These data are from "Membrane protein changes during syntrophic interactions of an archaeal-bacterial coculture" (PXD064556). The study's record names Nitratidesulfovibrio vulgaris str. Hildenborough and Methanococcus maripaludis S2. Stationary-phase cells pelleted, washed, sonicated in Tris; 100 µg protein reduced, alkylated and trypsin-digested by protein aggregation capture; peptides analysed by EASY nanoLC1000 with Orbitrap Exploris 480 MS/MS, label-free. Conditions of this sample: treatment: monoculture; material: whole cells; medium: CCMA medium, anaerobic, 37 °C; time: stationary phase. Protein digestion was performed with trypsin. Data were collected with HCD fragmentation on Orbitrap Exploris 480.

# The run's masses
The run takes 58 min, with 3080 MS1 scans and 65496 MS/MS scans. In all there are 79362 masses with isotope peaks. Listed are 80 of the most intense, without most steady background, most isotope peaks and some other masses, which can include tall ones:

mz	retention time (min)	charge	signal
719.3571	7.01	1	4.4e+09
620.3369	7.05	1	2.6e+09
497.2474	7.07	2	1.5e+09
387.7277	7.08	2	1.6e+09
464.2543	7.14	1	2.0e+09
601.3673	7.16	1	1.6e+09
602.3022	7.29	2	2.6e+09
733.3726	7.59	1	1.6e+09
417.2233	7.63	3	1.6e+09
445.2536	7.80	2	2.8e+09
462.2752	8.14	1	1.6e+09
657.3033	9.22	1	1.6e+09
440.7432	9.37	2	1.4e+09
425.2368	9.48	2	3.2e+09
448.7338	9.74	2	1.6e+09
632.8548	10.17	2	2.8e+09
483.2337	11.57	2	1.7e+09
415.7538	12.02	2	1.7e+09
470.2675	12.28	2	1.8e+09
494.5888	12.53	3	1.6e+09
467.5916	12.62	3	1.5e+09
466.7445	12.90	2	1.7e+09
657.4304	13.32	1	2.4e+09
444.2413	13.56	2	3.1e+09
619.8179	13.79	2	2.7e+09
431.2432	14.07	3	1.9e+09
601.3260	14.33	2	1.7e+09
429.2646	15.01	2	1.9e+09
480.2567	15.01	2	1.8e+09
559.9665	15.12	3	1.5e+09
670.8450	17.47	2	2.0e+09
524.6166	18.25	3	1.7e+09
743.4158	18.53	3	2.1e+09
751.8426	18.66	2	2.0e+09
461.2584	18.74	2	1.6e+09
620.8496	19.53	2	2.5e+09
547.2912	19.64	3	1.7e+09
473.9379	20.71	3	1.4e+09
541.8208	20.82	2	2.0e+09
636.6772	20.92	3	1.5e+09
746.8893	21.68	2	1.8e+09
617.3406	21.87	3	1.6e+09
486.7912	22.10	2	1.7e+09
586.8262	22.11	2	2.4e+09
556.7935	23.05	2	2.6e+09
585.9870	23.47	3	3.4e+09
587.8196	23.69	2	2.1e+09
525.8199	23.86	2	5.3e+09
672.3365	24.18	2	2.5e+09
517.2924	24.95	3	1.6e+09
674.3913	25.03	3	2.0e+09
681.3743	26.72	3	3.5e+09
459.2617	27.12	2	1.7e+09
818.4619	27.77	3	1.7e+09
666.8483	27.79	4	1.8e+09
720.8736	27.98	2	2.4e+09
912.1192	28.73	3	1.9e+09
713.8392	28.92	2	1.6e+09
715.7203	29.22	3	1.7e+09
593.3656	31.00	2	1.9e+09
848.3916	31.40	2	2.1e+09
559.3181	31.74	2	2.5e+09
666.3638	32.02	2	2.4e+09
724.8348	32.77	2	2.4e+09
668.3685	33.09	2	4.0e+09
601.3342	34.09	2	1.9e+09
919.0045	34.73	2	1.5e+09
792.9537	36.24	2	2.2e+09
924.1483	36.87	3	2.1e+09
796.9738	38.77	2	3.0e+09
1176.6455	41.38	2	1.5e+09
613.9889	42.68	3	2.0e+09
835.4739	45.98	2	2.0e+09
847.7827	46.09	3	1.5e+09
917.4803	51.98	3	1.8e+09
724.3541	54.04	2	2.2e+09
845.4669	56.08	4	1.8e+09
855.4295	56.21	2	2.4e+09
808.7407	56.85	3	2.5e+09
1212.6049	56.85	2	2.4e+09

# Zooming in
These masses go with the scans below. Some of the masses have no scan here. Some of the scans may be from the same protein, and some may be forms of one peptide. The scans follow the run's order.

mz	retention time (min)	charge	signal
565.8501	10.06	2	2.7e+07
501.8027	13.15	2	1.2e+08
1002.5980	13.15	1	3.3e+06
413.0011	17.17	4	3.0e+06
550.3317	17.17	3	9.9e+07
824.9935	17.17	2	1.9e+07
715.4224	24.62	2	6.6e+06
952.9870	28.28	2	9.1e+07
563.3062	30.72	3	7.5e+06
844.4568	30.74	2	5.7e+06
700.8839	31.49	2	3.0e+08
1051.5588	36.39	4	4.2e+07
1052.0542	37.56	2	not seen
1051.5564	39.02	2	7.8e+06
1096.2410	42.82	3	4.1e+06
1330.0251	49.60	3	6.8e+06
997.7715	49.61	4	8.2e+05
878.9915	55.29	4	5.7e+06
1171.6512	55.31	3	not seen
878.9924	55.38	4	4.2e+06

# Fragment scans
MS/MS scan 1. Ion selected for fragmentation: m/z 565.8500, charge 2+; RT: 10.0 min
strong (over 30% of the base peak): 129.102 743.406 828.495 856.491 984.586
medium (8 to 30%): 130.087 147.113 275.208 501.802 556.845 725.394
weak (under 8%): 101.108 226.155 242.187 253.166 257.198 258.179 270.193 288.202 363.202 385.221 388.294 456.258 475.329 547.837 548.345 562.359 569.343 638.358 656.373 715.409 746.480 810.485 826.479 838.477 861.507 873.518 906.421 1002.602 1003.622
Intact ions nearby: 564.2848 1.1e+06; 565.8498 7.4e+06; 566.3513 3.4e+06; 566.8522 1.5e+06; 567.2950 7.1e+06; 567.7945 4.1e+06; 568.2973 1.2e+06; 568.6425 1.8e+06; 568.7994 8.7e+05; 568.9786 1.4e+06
Interpreted peaks:
y1 +K: 147.113
y2 +K: 275.208
y3 +I: 388.294
y4 +S: 475.329
y5 +S: 562.359
y7 +AI: 746.480
y8 +D: 861.507
b2 +IR: 270.193
b3 +D: 385.221
b4 +A: 456.258
b5 +I: 569.343
b6 +S: 656.373
b7 +S: 743.406
b8 +I: 856.491
b9 +K: 984.586
y1-18: 129.102
y1-17: 130.087
y2-18: 257.198
y2-17: 258.179
b2-17: 253.166
b6-18: 638.358
b7-18: 725.394
b7-18^2: 363.202
b8-18: 838.477
a7: 715.409
a8: 828.495
parent-18^2: 556.845
internal-IK: 242.187
Imm-K: 101.108
Top candidate: IRDAISSIKK (0.99)

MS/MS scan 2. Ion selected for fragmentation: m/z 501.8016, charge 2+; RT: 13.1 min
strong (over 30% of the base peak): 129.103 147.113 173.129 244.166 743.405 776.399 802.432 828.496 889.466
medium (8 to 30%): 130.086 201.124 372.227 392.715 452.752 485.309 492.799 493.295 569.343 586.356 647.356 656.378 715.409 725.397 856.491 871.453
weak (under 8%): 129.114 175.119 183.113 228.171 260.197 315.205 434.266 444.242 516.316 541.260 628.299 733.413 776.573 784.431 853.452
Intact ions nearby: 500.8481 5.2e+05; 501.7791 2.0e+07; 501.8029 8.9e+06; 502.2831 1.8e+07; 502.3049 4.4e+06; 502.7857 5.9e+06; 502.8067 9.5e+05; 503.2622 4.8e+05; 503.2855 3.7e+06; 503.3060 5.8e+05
Against scan 1, the neutral mass is about 128.10 Da lighter. Shared peaks include scan 1's b5, b6, b7, b8 and y1. Moved by the same mass: scan 1's y3 to 260.197 (y2 here), y5 to 434.266 (y4 here), y8 to 733.413 (y7 here).
Interpreted peaks:
y1 +K: 147.113
y2 +I: 260.197
y4 +SS: 434.266
y7 +DAI: 733.413
b5: 569.343
b6 +S: 656.378
b7 +S: 743.405
b8 +I: 856.491
y1-18: 129.103
y1-17: 130.086
y7-18: 715.409
b7-18: 725.397
a8: 828.496
parent-18^2: 492.799
parent-17^2: 493.295
Imm-R: 129.114
Top candidate: IRDAISSIK (0.99)
Looks chimeric with: ISSETIGAPK/2 at m/z 501.78, with b2 201.124, y2 244.166, y3 315.205, y4 372.227, y5 485.309, y6 586.356, y8 802.432, y9 889.466

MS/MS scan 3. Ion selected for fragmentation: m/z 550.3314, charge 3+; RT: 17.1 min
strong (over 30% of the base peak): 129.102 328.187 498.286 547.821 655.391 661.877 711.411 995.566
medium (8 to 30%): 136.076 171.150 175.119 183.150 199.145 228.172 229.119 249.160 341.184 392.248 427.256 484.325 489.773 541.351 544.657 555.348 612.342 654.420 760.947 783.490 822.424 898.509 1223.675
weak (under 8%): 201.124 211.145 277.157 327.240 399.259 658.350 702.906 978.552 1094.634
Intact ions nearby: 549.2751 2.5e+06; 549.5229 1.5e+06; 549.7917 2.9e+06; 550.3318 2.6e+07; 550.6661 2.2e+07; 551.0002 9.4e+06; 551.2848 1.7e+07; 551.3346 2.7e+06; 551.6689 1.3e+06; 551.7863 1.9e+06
Interpreted peaks:
y1 +R: 175.119
y4 +PIV: 484.325
y5 +G: 541.351
y6 +N: 655.391
y7 +K: 783.490
y7^2: 392.248
y8 +D: 898.509
y9 +P: 995.566
y9^2: 498.286
y10 +V: 1094.634
y10^2: 547.821
y11 +E: 1223.675
y11^2: 612.342
y12^2 +V: 661.877
y13^2 +V: 711.411
y14^2 +V: 760.947
b2 +KV: 228.172
b3 +V: 327.240
b5 +VE: 555.348
b6 +V: 654.420
y9-17^2: 489.773
b2-17: 211.145
parent-17^3: 544.657
internal-VV-28: 171.150
internal-VV: 199.145
internal-VE-28: 201.124
internal-VE: 229.119
internal-VVE: 328.187
internal-PDK: 341.184
internal-VVVE: 427.256
Top candidate: KVVVEVPDKNGPIVR (0.99)

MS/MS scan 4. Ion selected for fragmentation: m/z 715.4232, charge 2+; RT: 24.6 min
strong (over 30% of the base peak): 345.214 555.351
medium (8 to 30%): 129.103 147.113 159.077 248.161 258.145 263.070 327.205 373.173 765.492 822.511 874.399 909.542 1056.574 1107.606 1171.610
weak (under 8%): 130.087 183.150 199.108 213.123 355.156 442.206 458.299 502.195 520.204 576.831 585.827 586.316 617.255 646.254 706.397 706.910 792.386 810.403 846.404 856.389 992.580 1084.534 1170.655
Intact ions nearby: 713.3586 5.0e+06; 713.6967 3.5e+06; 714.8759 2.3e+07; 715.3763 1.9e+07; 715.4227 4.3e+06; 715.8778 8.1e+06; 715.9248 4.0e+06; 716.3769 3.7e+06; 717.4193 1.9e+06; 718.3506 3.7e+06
Interpreted peaks:
y1 +K: 147.113
b11: 1170.655
b11^2: 585.827
y1-18: 129.103
y1-17: 130.087
b11-18^2: 576.831
parent-17^2: 706.910
Top candidate: IGEKIRDAISSIK (0.60)
Looks chimeric with: TGVDM[+15.9949]SGPIPLPTK/2 at m/z 714.88, with b2 159.077, y2 248.161, b3 258.145, y3 345.214, b4 373.173, y4 458.299, b5 520.204, y5 555.351, y7 765.492, y8 822.511, b9 874.399, y9 909.542, y10 1056.574, b11 1084.534, y11 1171.610

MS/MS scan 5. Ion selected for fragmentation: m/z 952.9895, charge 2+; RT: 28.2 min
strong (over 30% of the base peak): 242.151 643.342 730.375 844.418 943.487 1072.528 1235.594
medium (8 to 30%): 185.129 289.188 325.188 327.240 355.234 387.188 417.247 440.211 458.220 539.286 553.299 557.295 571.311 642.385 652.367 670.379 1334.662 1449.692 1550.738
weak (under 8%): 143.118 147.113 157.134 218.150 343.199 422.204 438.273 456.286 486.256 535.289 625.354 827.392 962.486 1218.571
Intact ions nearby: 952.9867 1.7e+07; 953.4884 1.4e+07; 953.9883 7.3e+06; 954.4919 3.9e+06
Interpreted peaks:
y1 +K: 147.113
y2 +A: 218.150
y3 +A: 289.188
y4 +Q: 417.247
y6 +PE: 643.342
y7 +S: 730.375
y8 +N: 844.418
y9 +V: 943.487
y10 +E: 1072.528
y11 +Y: 1235.594
y12 +V: 1334.662
y13 +D: 1449.692
y14 +T: 1550.738
b2 +LA: 185.129
b3 +G: 242.151
b4 +L: 355.234
b5 +T: 456.286
b6 +D: 571.311
b7 +V: 670.379
b9 +YE: 962.486
y8-17: 827.392
y11-17: 1218.571
b5-18: 438.273
b6-18: 553.299
b7-18: 652.367
a2: 157.134
a4: 327.240
a7: 642.385
internal-AGLT: 343.199
internal-GLTD: 387.188
Top candidate: LAGLTDVYEVNSPEQAAK (0.99)

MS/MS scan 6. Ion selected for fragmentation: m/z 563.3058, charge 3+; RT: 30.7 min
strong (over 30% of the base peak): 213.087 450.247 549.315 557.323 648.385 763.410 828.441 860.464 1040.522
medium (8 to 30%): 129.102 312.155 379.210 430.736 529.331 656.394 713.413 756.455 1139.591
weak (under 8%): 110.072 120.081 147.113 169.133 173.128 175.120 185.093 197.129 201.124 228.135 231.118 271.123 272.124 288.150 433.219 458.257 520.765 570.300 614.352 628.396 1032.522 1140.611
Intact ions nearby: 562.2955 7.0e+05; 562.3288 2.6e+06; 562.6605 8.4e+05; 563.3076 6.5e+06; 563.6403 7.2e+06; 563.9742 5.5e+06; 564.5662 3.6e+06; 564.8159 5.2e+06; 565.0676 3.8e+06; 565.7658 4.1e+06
Interpreted peaks:
y1 +R: 175.120
y3 +GF: 379.210
y4 +A: 450.247
y5 +V: 549.315
y6 +V: 648.385
y7 +D: 763.410
y8 +P: 860.464
y8^2: 430.736
y10 +GD: 1032.522
b2 +MR: 288.150
b4 +IG: 458.257
b5 +V: 557.323
b6 +V: 656.394
b7 +G: 713.413
b8 +D: 828.441
b10 +PD: 1040.522
b10^2: 520.765
b11 +V: 1139.591
b11^2: 570.300
y4-17: 433.219
b2-17: 271.123
a5: 529.331
a6: 628.396
internal-DP-28: 185.093
internal-DP: 213.087
internal-VAG: 228.135
internal-VGD: 272.124
internal-PDV: 312.155
Imm-F: 120.081
Top candidate: MRIGVVGDPDVVAGFR (0.99)

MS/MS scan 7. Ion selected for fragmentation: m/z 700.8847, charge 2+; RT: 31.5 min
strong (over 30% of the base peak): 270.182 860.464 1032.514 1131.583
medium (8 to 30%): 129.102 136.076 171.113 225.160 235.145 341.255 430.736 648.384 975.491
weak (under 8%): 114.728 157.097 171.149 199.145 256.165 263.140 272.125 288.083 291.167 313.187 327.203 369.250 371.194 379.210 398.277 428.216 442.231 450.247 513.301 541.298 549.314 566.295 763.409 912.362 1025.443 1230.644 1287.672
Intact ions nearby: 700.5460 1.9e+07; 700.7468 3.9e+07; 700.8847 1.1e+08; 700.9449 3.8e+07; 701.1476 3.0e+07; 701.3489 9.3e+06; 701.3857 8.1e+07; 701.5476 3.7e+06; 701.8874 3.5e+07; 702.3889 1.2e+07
Compared with scan 6, the neutral mass is about 287.14 Da lighter. The peaks in common include that scan's y3, y4, y5, y6, y7, y8, y8^2 and y10. Moved by the same mass: scan 6's b4 to 171.113 (b2 here), b5 to 270.182 (b3 here), b6 to 369.250 (b4 here), b8 to 541.298 (b6 here).
Interpreted peaks:
y3 +GFR: 379.210
y4 +A: 450.247
y5 +V: 549.314
y6 +V: 648.384
y7 +D: 763.409
y8 +P: 860.464
y8^2: 430.736
y9 +D: 975.491
y10 +G: 1032.514
y11 +V: 1131.583
y11^2: 566.295
y12 +V: 1230.644
y13 +G: 1287.672
b2 +IG: 171.113
b3 +V: 270.182
b4 +V: 369.250
b6 +GD: 541.298
a4: 341.255
a6: 513.301
internal-GV-28: 129.102
internal-GV: 157.097
internal-VV-28: 171.149
internal-VV: 199.145
internal-GVV: 256.165
internal-VGD: 272.125
internal-GVVG: 313.187
internal-VVAG: 327.203
internal-VVGD: 371.194
Top candidate: IGVVGDPDVVAGFR (0.99)

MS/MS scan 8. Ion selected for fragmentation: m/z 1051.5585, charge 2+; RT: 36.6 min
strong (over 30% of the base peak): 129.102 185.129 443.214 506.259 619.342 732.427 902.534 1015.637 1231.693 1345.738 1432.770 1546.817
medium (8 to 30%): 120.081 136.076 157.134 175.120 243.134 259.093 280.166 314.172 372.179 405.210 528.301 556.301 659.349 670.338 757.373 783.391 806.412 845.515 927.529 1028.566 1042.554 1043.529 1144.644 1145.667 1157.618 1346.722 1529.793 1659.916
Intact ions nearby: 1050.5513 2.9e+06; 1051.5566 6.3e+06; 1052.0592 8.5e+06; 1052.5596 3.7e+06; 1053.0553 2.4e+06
Interpreted peaks:
y1 +R: 175.120
y3 +TE: 405.210
y4 +T: 506.259
y5 +I: 619.342
y6 +I: 732.427
y7 +L: 845.515
y8 +G: 902.534
y11 +SEI: 1231.693
y12 +N: 1345.738
y13 +S: 1432.770
y14 +N: 1546.817
b2 +AI: 185.129
b3 +E: 314.172
b4 +E: 443.214
b5 +L: 556.301
b6 +N: 670.338
b7 +S: 757.373
y14-17: 1529.793
a2: 157.134
a5: 528.301
parent-18^2: 1042.554
internal-IE: 243.134
internal-EE: 259.093
internal-IEE: 372.179
Top candidate: AIEELNSNSEIGLIITTER (0.99)

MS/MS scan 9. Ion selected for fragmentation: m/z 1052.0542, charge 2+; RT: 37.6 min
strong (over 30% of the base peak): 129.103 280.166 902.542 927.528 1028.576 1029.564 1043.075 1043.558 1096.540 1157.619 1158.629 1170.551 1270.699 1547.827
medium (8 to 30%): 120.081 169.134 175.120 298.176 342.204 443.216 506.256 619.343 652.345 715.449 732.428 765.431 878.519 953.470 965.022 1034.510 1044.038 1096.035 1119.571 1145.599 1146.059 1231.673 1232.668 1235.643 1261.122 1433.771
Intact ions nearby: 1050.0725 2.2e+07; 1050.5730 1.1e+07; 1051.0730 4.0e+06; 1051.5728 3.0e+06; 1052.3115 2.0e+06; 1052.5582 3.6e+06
Against scan 8, the neutral mass is about 0.99 Da heavier. Shared peaks include scan 8's b4, y1, y4, y5, y6, y8 and y11. Shifted by that mass: that scan's y13 to 1433.771.
Interpreted peaks:
y1 +R: 175.120
y4 +TTE: 506.256
y5 +I: 619.343
y6 +I: 732.428
y8 +GL: 902.542
y11 +SEI: 1231.673
y13 +SN[+0.9840]: 1433.771
b4: 443.216
y11+i: 1232.668
Top candidate: AIEELNSN[+0.9840]SEIGLIITTER (0.60); else AIEELNSNSEIGLIITTER with an M+1 precursor (0.15)

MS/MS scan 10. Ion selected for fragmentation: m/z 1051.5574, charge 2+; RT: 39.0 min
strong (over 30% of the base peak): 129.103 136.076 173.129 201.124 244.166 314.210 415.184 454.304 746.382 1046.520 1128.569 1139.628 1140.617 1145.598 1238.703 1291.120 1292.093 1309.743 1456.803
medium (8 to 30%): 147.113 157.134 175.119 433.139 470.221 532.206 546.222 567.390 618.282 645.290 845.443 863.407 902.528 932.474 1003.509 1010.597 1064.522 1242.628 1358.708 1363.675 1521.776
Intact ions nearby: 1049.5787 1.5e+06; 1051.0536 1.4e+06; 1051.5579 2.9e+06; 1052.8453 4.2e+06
Interpreted peaks:
y1 +R: 175.119
y8: 902.528
a2: 157.134
Top candidate: AIEELNSNSEIGLIITTER (0.60)

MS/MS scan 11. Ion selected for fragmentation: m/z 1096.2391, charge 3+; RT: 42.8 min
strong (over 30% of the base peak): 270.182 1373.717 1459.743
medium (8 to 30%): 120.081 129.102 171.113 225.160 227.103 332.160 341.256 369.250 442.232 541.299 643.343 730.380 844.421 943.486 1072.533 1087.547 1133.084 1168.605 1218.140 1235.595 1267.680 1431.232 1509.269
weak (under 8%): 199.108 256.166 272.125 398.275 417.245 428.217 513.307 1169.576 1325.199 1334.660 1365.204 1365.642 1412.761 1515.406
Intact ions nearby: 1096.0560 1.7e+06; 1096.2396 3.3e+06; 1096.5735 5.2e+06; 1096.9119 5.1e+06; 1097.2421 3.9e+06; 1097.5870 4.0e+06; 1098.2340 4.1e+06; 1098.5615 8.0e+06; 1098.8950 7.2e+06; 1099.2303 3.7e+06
Relative to scan 5, the neutral mass is about 1381.73 Da heavier. Shared peaks include scan 5's y4, y6, y7, y8, y9, y10, y11 and y12.
Interpreted peaks:
y4: 417.245
y6 +PE: 643.343
y7 +S: 730.380
y8 +N: 844.421
y9 +V: 943.486
y10 +E: 1072.533
y11 +Y: 1235.595
y12 +V: 1334.660
y21^2: 1133.084
y22^2 +A: 1168.605
y23^2 +V: 1218.140
y24^2 +V: 1267.680
y25^2 +D: 1325.199
y26^2 +P: 1373.717
y27^2 +D: 1431.232
y28^2 +G: 1459.743
y29^2 +V: 1509.269
b2 +IG: 171.113
b3 +V: 270.182
b4 +V: 369.250
b6 +GD: 541.299
y1-18: 129.102
y26-17^2: 1365.204
a4: 341.256
a6: 513.307
internal-PE-28: 199.108
internal-PE: 227.103
internal-GVV: 256.166
internal-VGD: 272.125
Imm-F: 120.081
Top candidate: IGVVGDPDVVAGFRLAGLTDVYEVNSPEQAAK (0.99)

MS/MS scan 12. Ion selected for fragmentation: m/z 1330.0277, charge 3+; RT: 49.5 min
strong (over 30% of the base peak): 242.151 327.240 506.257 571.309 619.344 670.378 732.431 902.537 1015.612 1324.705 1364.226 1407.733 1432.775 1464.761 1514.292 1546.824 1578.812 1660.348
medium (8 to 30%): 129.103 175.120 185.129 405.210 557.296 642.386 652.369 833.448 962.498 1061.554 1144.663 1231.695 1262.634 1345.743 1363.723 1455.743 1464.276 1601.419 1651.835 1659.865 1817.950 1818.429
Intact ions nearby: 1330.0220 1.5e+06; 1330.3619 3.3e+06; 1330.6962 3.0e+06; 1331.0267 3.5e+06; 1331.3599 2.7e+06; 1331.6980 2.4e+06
Relative to scan 8, the neutral mass is about 1885.96 Da heavier. Shared peaks include that scan's y4, y5, y6, y8, y11, y12, y13 and y14.
Interpreted peaks:
y1 +R: 175.120
y3 +TE: 405.210
y4 +T: 506.257
y5 +I: 619.344
y6 +I: 732.431
y8 +GL: 902.537
y9 +I: 1015.612
y10 +E: 1144.663
y11 +S: 1231.695
y12 +N: 1345.743
y13 +S: 1432.775
y14 +N: 1546.824
y25^2: 1363.723
y27^2 +NS: 1464.276
y30^2 +YEV: 1659.865
b2 +LA: 185.129
b3 +G: 242.151
b6 +LTD: 571.309
b7 +V: 670.378
b8 +Y: 833.448
b9 +E: 962.498
b10 +V: 1061.554
b12 +NS: 1262.634
y27-17^2: 1455.743
b7-18: 652.369
a7: 642.386
y25^2+i: 1364.226
Top candidate: LAGLTDVYEVNSPEQAAKAIEELNSNSEIGLIITTER (0.99)

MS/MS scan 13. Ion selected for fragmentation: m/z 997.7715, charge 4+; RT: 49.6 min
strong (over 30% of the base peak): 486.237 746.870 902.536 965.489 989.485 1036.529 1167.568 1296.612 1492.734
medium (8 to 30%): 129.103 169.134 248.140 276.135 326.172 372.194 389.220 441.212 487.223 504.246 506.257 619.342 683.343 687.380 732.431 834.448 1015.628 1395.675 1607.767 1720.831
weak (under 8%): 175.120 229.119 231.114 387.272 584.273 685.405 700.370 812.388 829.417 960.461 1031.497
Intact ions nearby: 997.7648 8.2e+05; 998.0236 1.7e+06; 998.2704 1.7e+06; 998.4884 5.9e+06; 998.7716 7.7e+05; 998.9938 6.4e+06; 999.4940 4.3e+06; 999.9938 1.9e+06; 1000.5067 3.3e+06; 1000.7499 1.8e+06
Same neutral mass as scan 12, at another charge and at about the same time. Recurring here: that scan's y1, y4, y5, y6, y8 and y9.
Interpreted peaks:
y1 +R: 175.120
y4 +TTE: 506.257
y5 +I: 619.342
y6 +I: 732.431
y8 +GL: 902.536
y9 +I: 1015.628
Top candidate: LAGLTDVYEVNSPEQAAKAIEELNSNSEIGLIITTER (0.60)
Looks chimeric with: QFLDPVEMAMFNADVIR/2 at m/z 998.48, with b2 276.135, y3 387.272, b3 389.220, b4 504.246, y6 687.380, b6 700.370, b7 829.417, y7 834.448, y8 965.489, b9 1031.497, y9 1036.529, y10 1167.568, y11 1296.612, y12 1395.675, y13 1492.734, y14 1607.767

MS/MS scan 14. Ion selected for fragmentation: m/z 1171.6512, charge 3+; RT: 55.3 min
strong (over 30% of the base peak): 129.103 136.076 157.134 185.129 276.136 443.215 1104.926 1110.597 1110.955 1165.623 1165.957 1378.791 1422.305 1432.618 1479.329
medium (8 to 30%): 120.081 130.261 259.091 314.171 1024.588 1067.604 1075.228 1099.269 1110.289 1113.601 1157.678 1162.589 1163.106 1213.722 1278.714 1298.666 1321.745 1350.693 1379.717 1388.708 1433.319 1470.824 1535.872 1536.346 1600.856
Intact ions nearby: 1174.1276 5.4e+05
Against scan 8, the neutral mass is about 1410.83 Da heavier. Shared peaks include scan 8's b2, b3 and b4.
Interpreted peaks:
y22^2: 1213.722
y24^2 +SE: 1321.745
y25^2 +N: 1378.791
y26^2 +S: 1422.305
y27^2 +N: 1479.329
y28^2 +L: 1535.872
b2 +AI: 185.129
b3 +E: 314.171
b4 +E: 443.215
y1-18: 129.103
y27-17^2: 1470.824
a2: 157.134
parent-18^3: 1165.623
parent-17^3: 1165.957
internal-EE: 259.091
Top candidate: AIEELNSNSEIGLIITTERIGEKIRDAISSIK (0.90)

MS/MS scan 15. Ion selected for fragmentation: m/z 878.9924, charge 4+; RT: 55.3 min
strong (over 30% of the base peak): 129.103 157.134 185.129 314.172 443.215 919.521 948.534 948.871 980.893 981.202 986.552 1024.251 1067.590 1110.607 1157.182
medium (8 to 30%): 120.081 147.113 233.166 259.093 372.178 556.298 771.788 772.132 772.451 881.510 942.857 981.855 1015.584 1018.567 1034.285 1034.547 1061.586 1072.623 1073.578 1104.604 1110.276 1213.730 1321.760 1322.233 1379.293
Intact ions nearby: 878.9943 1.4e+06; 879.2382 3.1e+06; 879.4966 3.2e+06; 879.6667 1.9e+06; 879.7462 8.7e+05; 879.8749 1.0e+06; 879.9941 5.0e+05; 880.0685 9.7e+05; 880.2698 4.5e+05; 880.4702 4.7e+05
The same neutral mass as scan 14, in a different charge state and at about the same time. The peaks in common include scan 14's b2, b3, b4, y22^2 and y24^2.
Interpreted peaks:
y1 +K: 147.113
y18^2: 1015.584
y21^2 +GLI: 1157.182
y21^3: 771.788
y22^2 +I: 1213.730
y24^2 +SE: 1321.760
y24^3: 881.510
y25^3 +N: 919.521
y26^3 +S: 948.534
y27^3 +N: 986.552
y28^3 +L: 1024.251
y30^3 +EE: 1110.276
b2 +AI: 185.129
b3 +E: 314.172
b4 +E: 443.215
b5 +L: 556.298
y1-18: 129.103
a2: 157.134
internal-EE: 259.093
internal-IEE: 372.178
y26^3+i: 948.871
y30^3+i: 1110.607
Top candidate: AIEELNSNSEIGLIITTERIGEKIRDAISSIK (0.90)

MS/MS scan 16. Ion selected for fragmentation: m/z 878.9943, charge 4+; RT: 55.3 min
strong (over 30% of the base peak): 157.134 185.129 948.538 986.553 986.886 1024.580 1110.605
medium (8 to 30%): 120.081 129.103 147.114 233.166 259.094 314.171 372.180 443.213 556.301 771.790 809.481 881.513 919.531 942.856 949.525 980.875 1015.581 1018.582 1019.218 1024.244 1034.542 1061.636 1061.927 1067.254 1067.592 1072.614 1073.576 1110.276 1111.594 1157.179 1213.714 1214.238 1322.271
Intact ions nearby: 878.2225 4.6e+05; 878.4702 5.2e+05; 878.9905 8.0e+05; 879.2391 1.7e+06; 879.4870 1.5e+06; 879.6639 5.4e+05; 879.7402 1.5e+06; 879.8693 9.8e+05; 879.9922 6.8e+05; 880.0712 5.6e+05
The same precursor as scan 15 and at about the same time. The peaks in common include scan 15's y21^3, y22^2, y24^3, y25^3, y26^3, y27^3, y28^3 and y30^3.
Interpreted peaks:
y1 +K: 147.114
y18^2: 1015.581
y21^2 +GLI: 1157.179
y21^3: 771.790
y22^2 +I: 1213.714
y22^3: 809.481
y24^3 +SE: 881.513
y25^3 +N: 919.531
y26^3 +S: 948.538
y27^3 +N: 986.553
y28^3 +L: 1024.244
y29^3 +E: 1067.254
y30^3 +E: 1110.276
b2 +AI: 185.129
b3 +E: 314.171
b4 +E: 443.213
b5 +L: 556.301
y1-18: 129.103
a2: 157.134
internal-EE: 259.094
internal-IEE: 372.180
y27^3+i: 986.886
y28^3+i: 1024.580
y29^3+i: 1067.592
y30^3+i: 1110.605
Top candidate: AIEELNSNSEIGLIITTERIGEKIRDAISSIK (0.90)

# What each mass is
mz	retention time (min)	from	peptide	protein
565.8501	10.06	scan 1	IRDAISSIKK	atpF
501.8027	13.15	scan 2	IRDAISSIK	atpF
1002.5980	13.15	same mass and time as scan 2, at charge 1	IRDAISSIK	atpF
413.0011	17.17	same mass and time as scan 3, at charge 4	KVVVEVPDKNGPIVR	atpF
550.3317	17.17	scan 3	KVVVEVPDKNGPIVR	atpF
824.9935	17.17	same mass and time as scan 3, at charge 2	KVVVEVPDKNGPIVR	atpF
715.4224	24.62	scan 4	IGEKIRDAISSIK (uncertain)	atpF, if the peptide is right
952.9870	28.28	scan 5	LAGLTDVYEVNSPEQAAK	atpF
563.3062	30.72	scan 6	MRIGVVGDPDVVAGFR	atpF
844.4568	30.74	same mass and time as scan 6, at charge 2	MRIGVVGDPDVVAGFR	atpF
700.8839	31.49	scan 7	IGVVGDPDVVAGFR	atpF
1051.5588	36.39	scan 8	AIEELNSNSEIGLIITTER	atpF
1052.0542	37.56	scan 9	AIEELNSN[+0.9840]SEIGLIITTER (uncertain)	atpF, if the peptide is right
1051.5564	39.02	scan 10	AIEELNSNSEIGLIITTER (uncertain)	atpF, if the peptide is right
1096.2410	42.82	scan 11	IGVVGDPDVVAGFRLAGLTDVYEVNSPEQAAK	atpF
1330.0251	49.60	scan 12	LAGLTDVYEVNSPEQAAKAIEELNSNSEIGLIITTER	atpF
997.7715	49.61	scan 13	LAGLTDVYEVNSPEQAAKAIEELNSNSEIGLIITTER (uncertain)	atpF, if the peptide is right
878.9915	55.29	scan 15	AIEELNSNSEIGLIITTERIGEKIRDAISSIK	atpF
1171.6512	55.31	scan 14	AIEELNSNSEIGLIITTERIGEKIRDAISSIK	atpF
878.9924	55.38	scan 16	AIEELNSNSEIGLIITTERIGEKIRDAISSIK	atpF

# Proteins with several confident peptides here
- Scans 1, 2, 3, 5, 6, 7, 8, 11, 12, 14, 15 and 16: 10 peptides of A-type ATP synthase subunit F (atpF, Q6LYE8). These scans cover residues 1-81 of its 99 residues. Scans 4, 9, 10 and 13 may belong here too.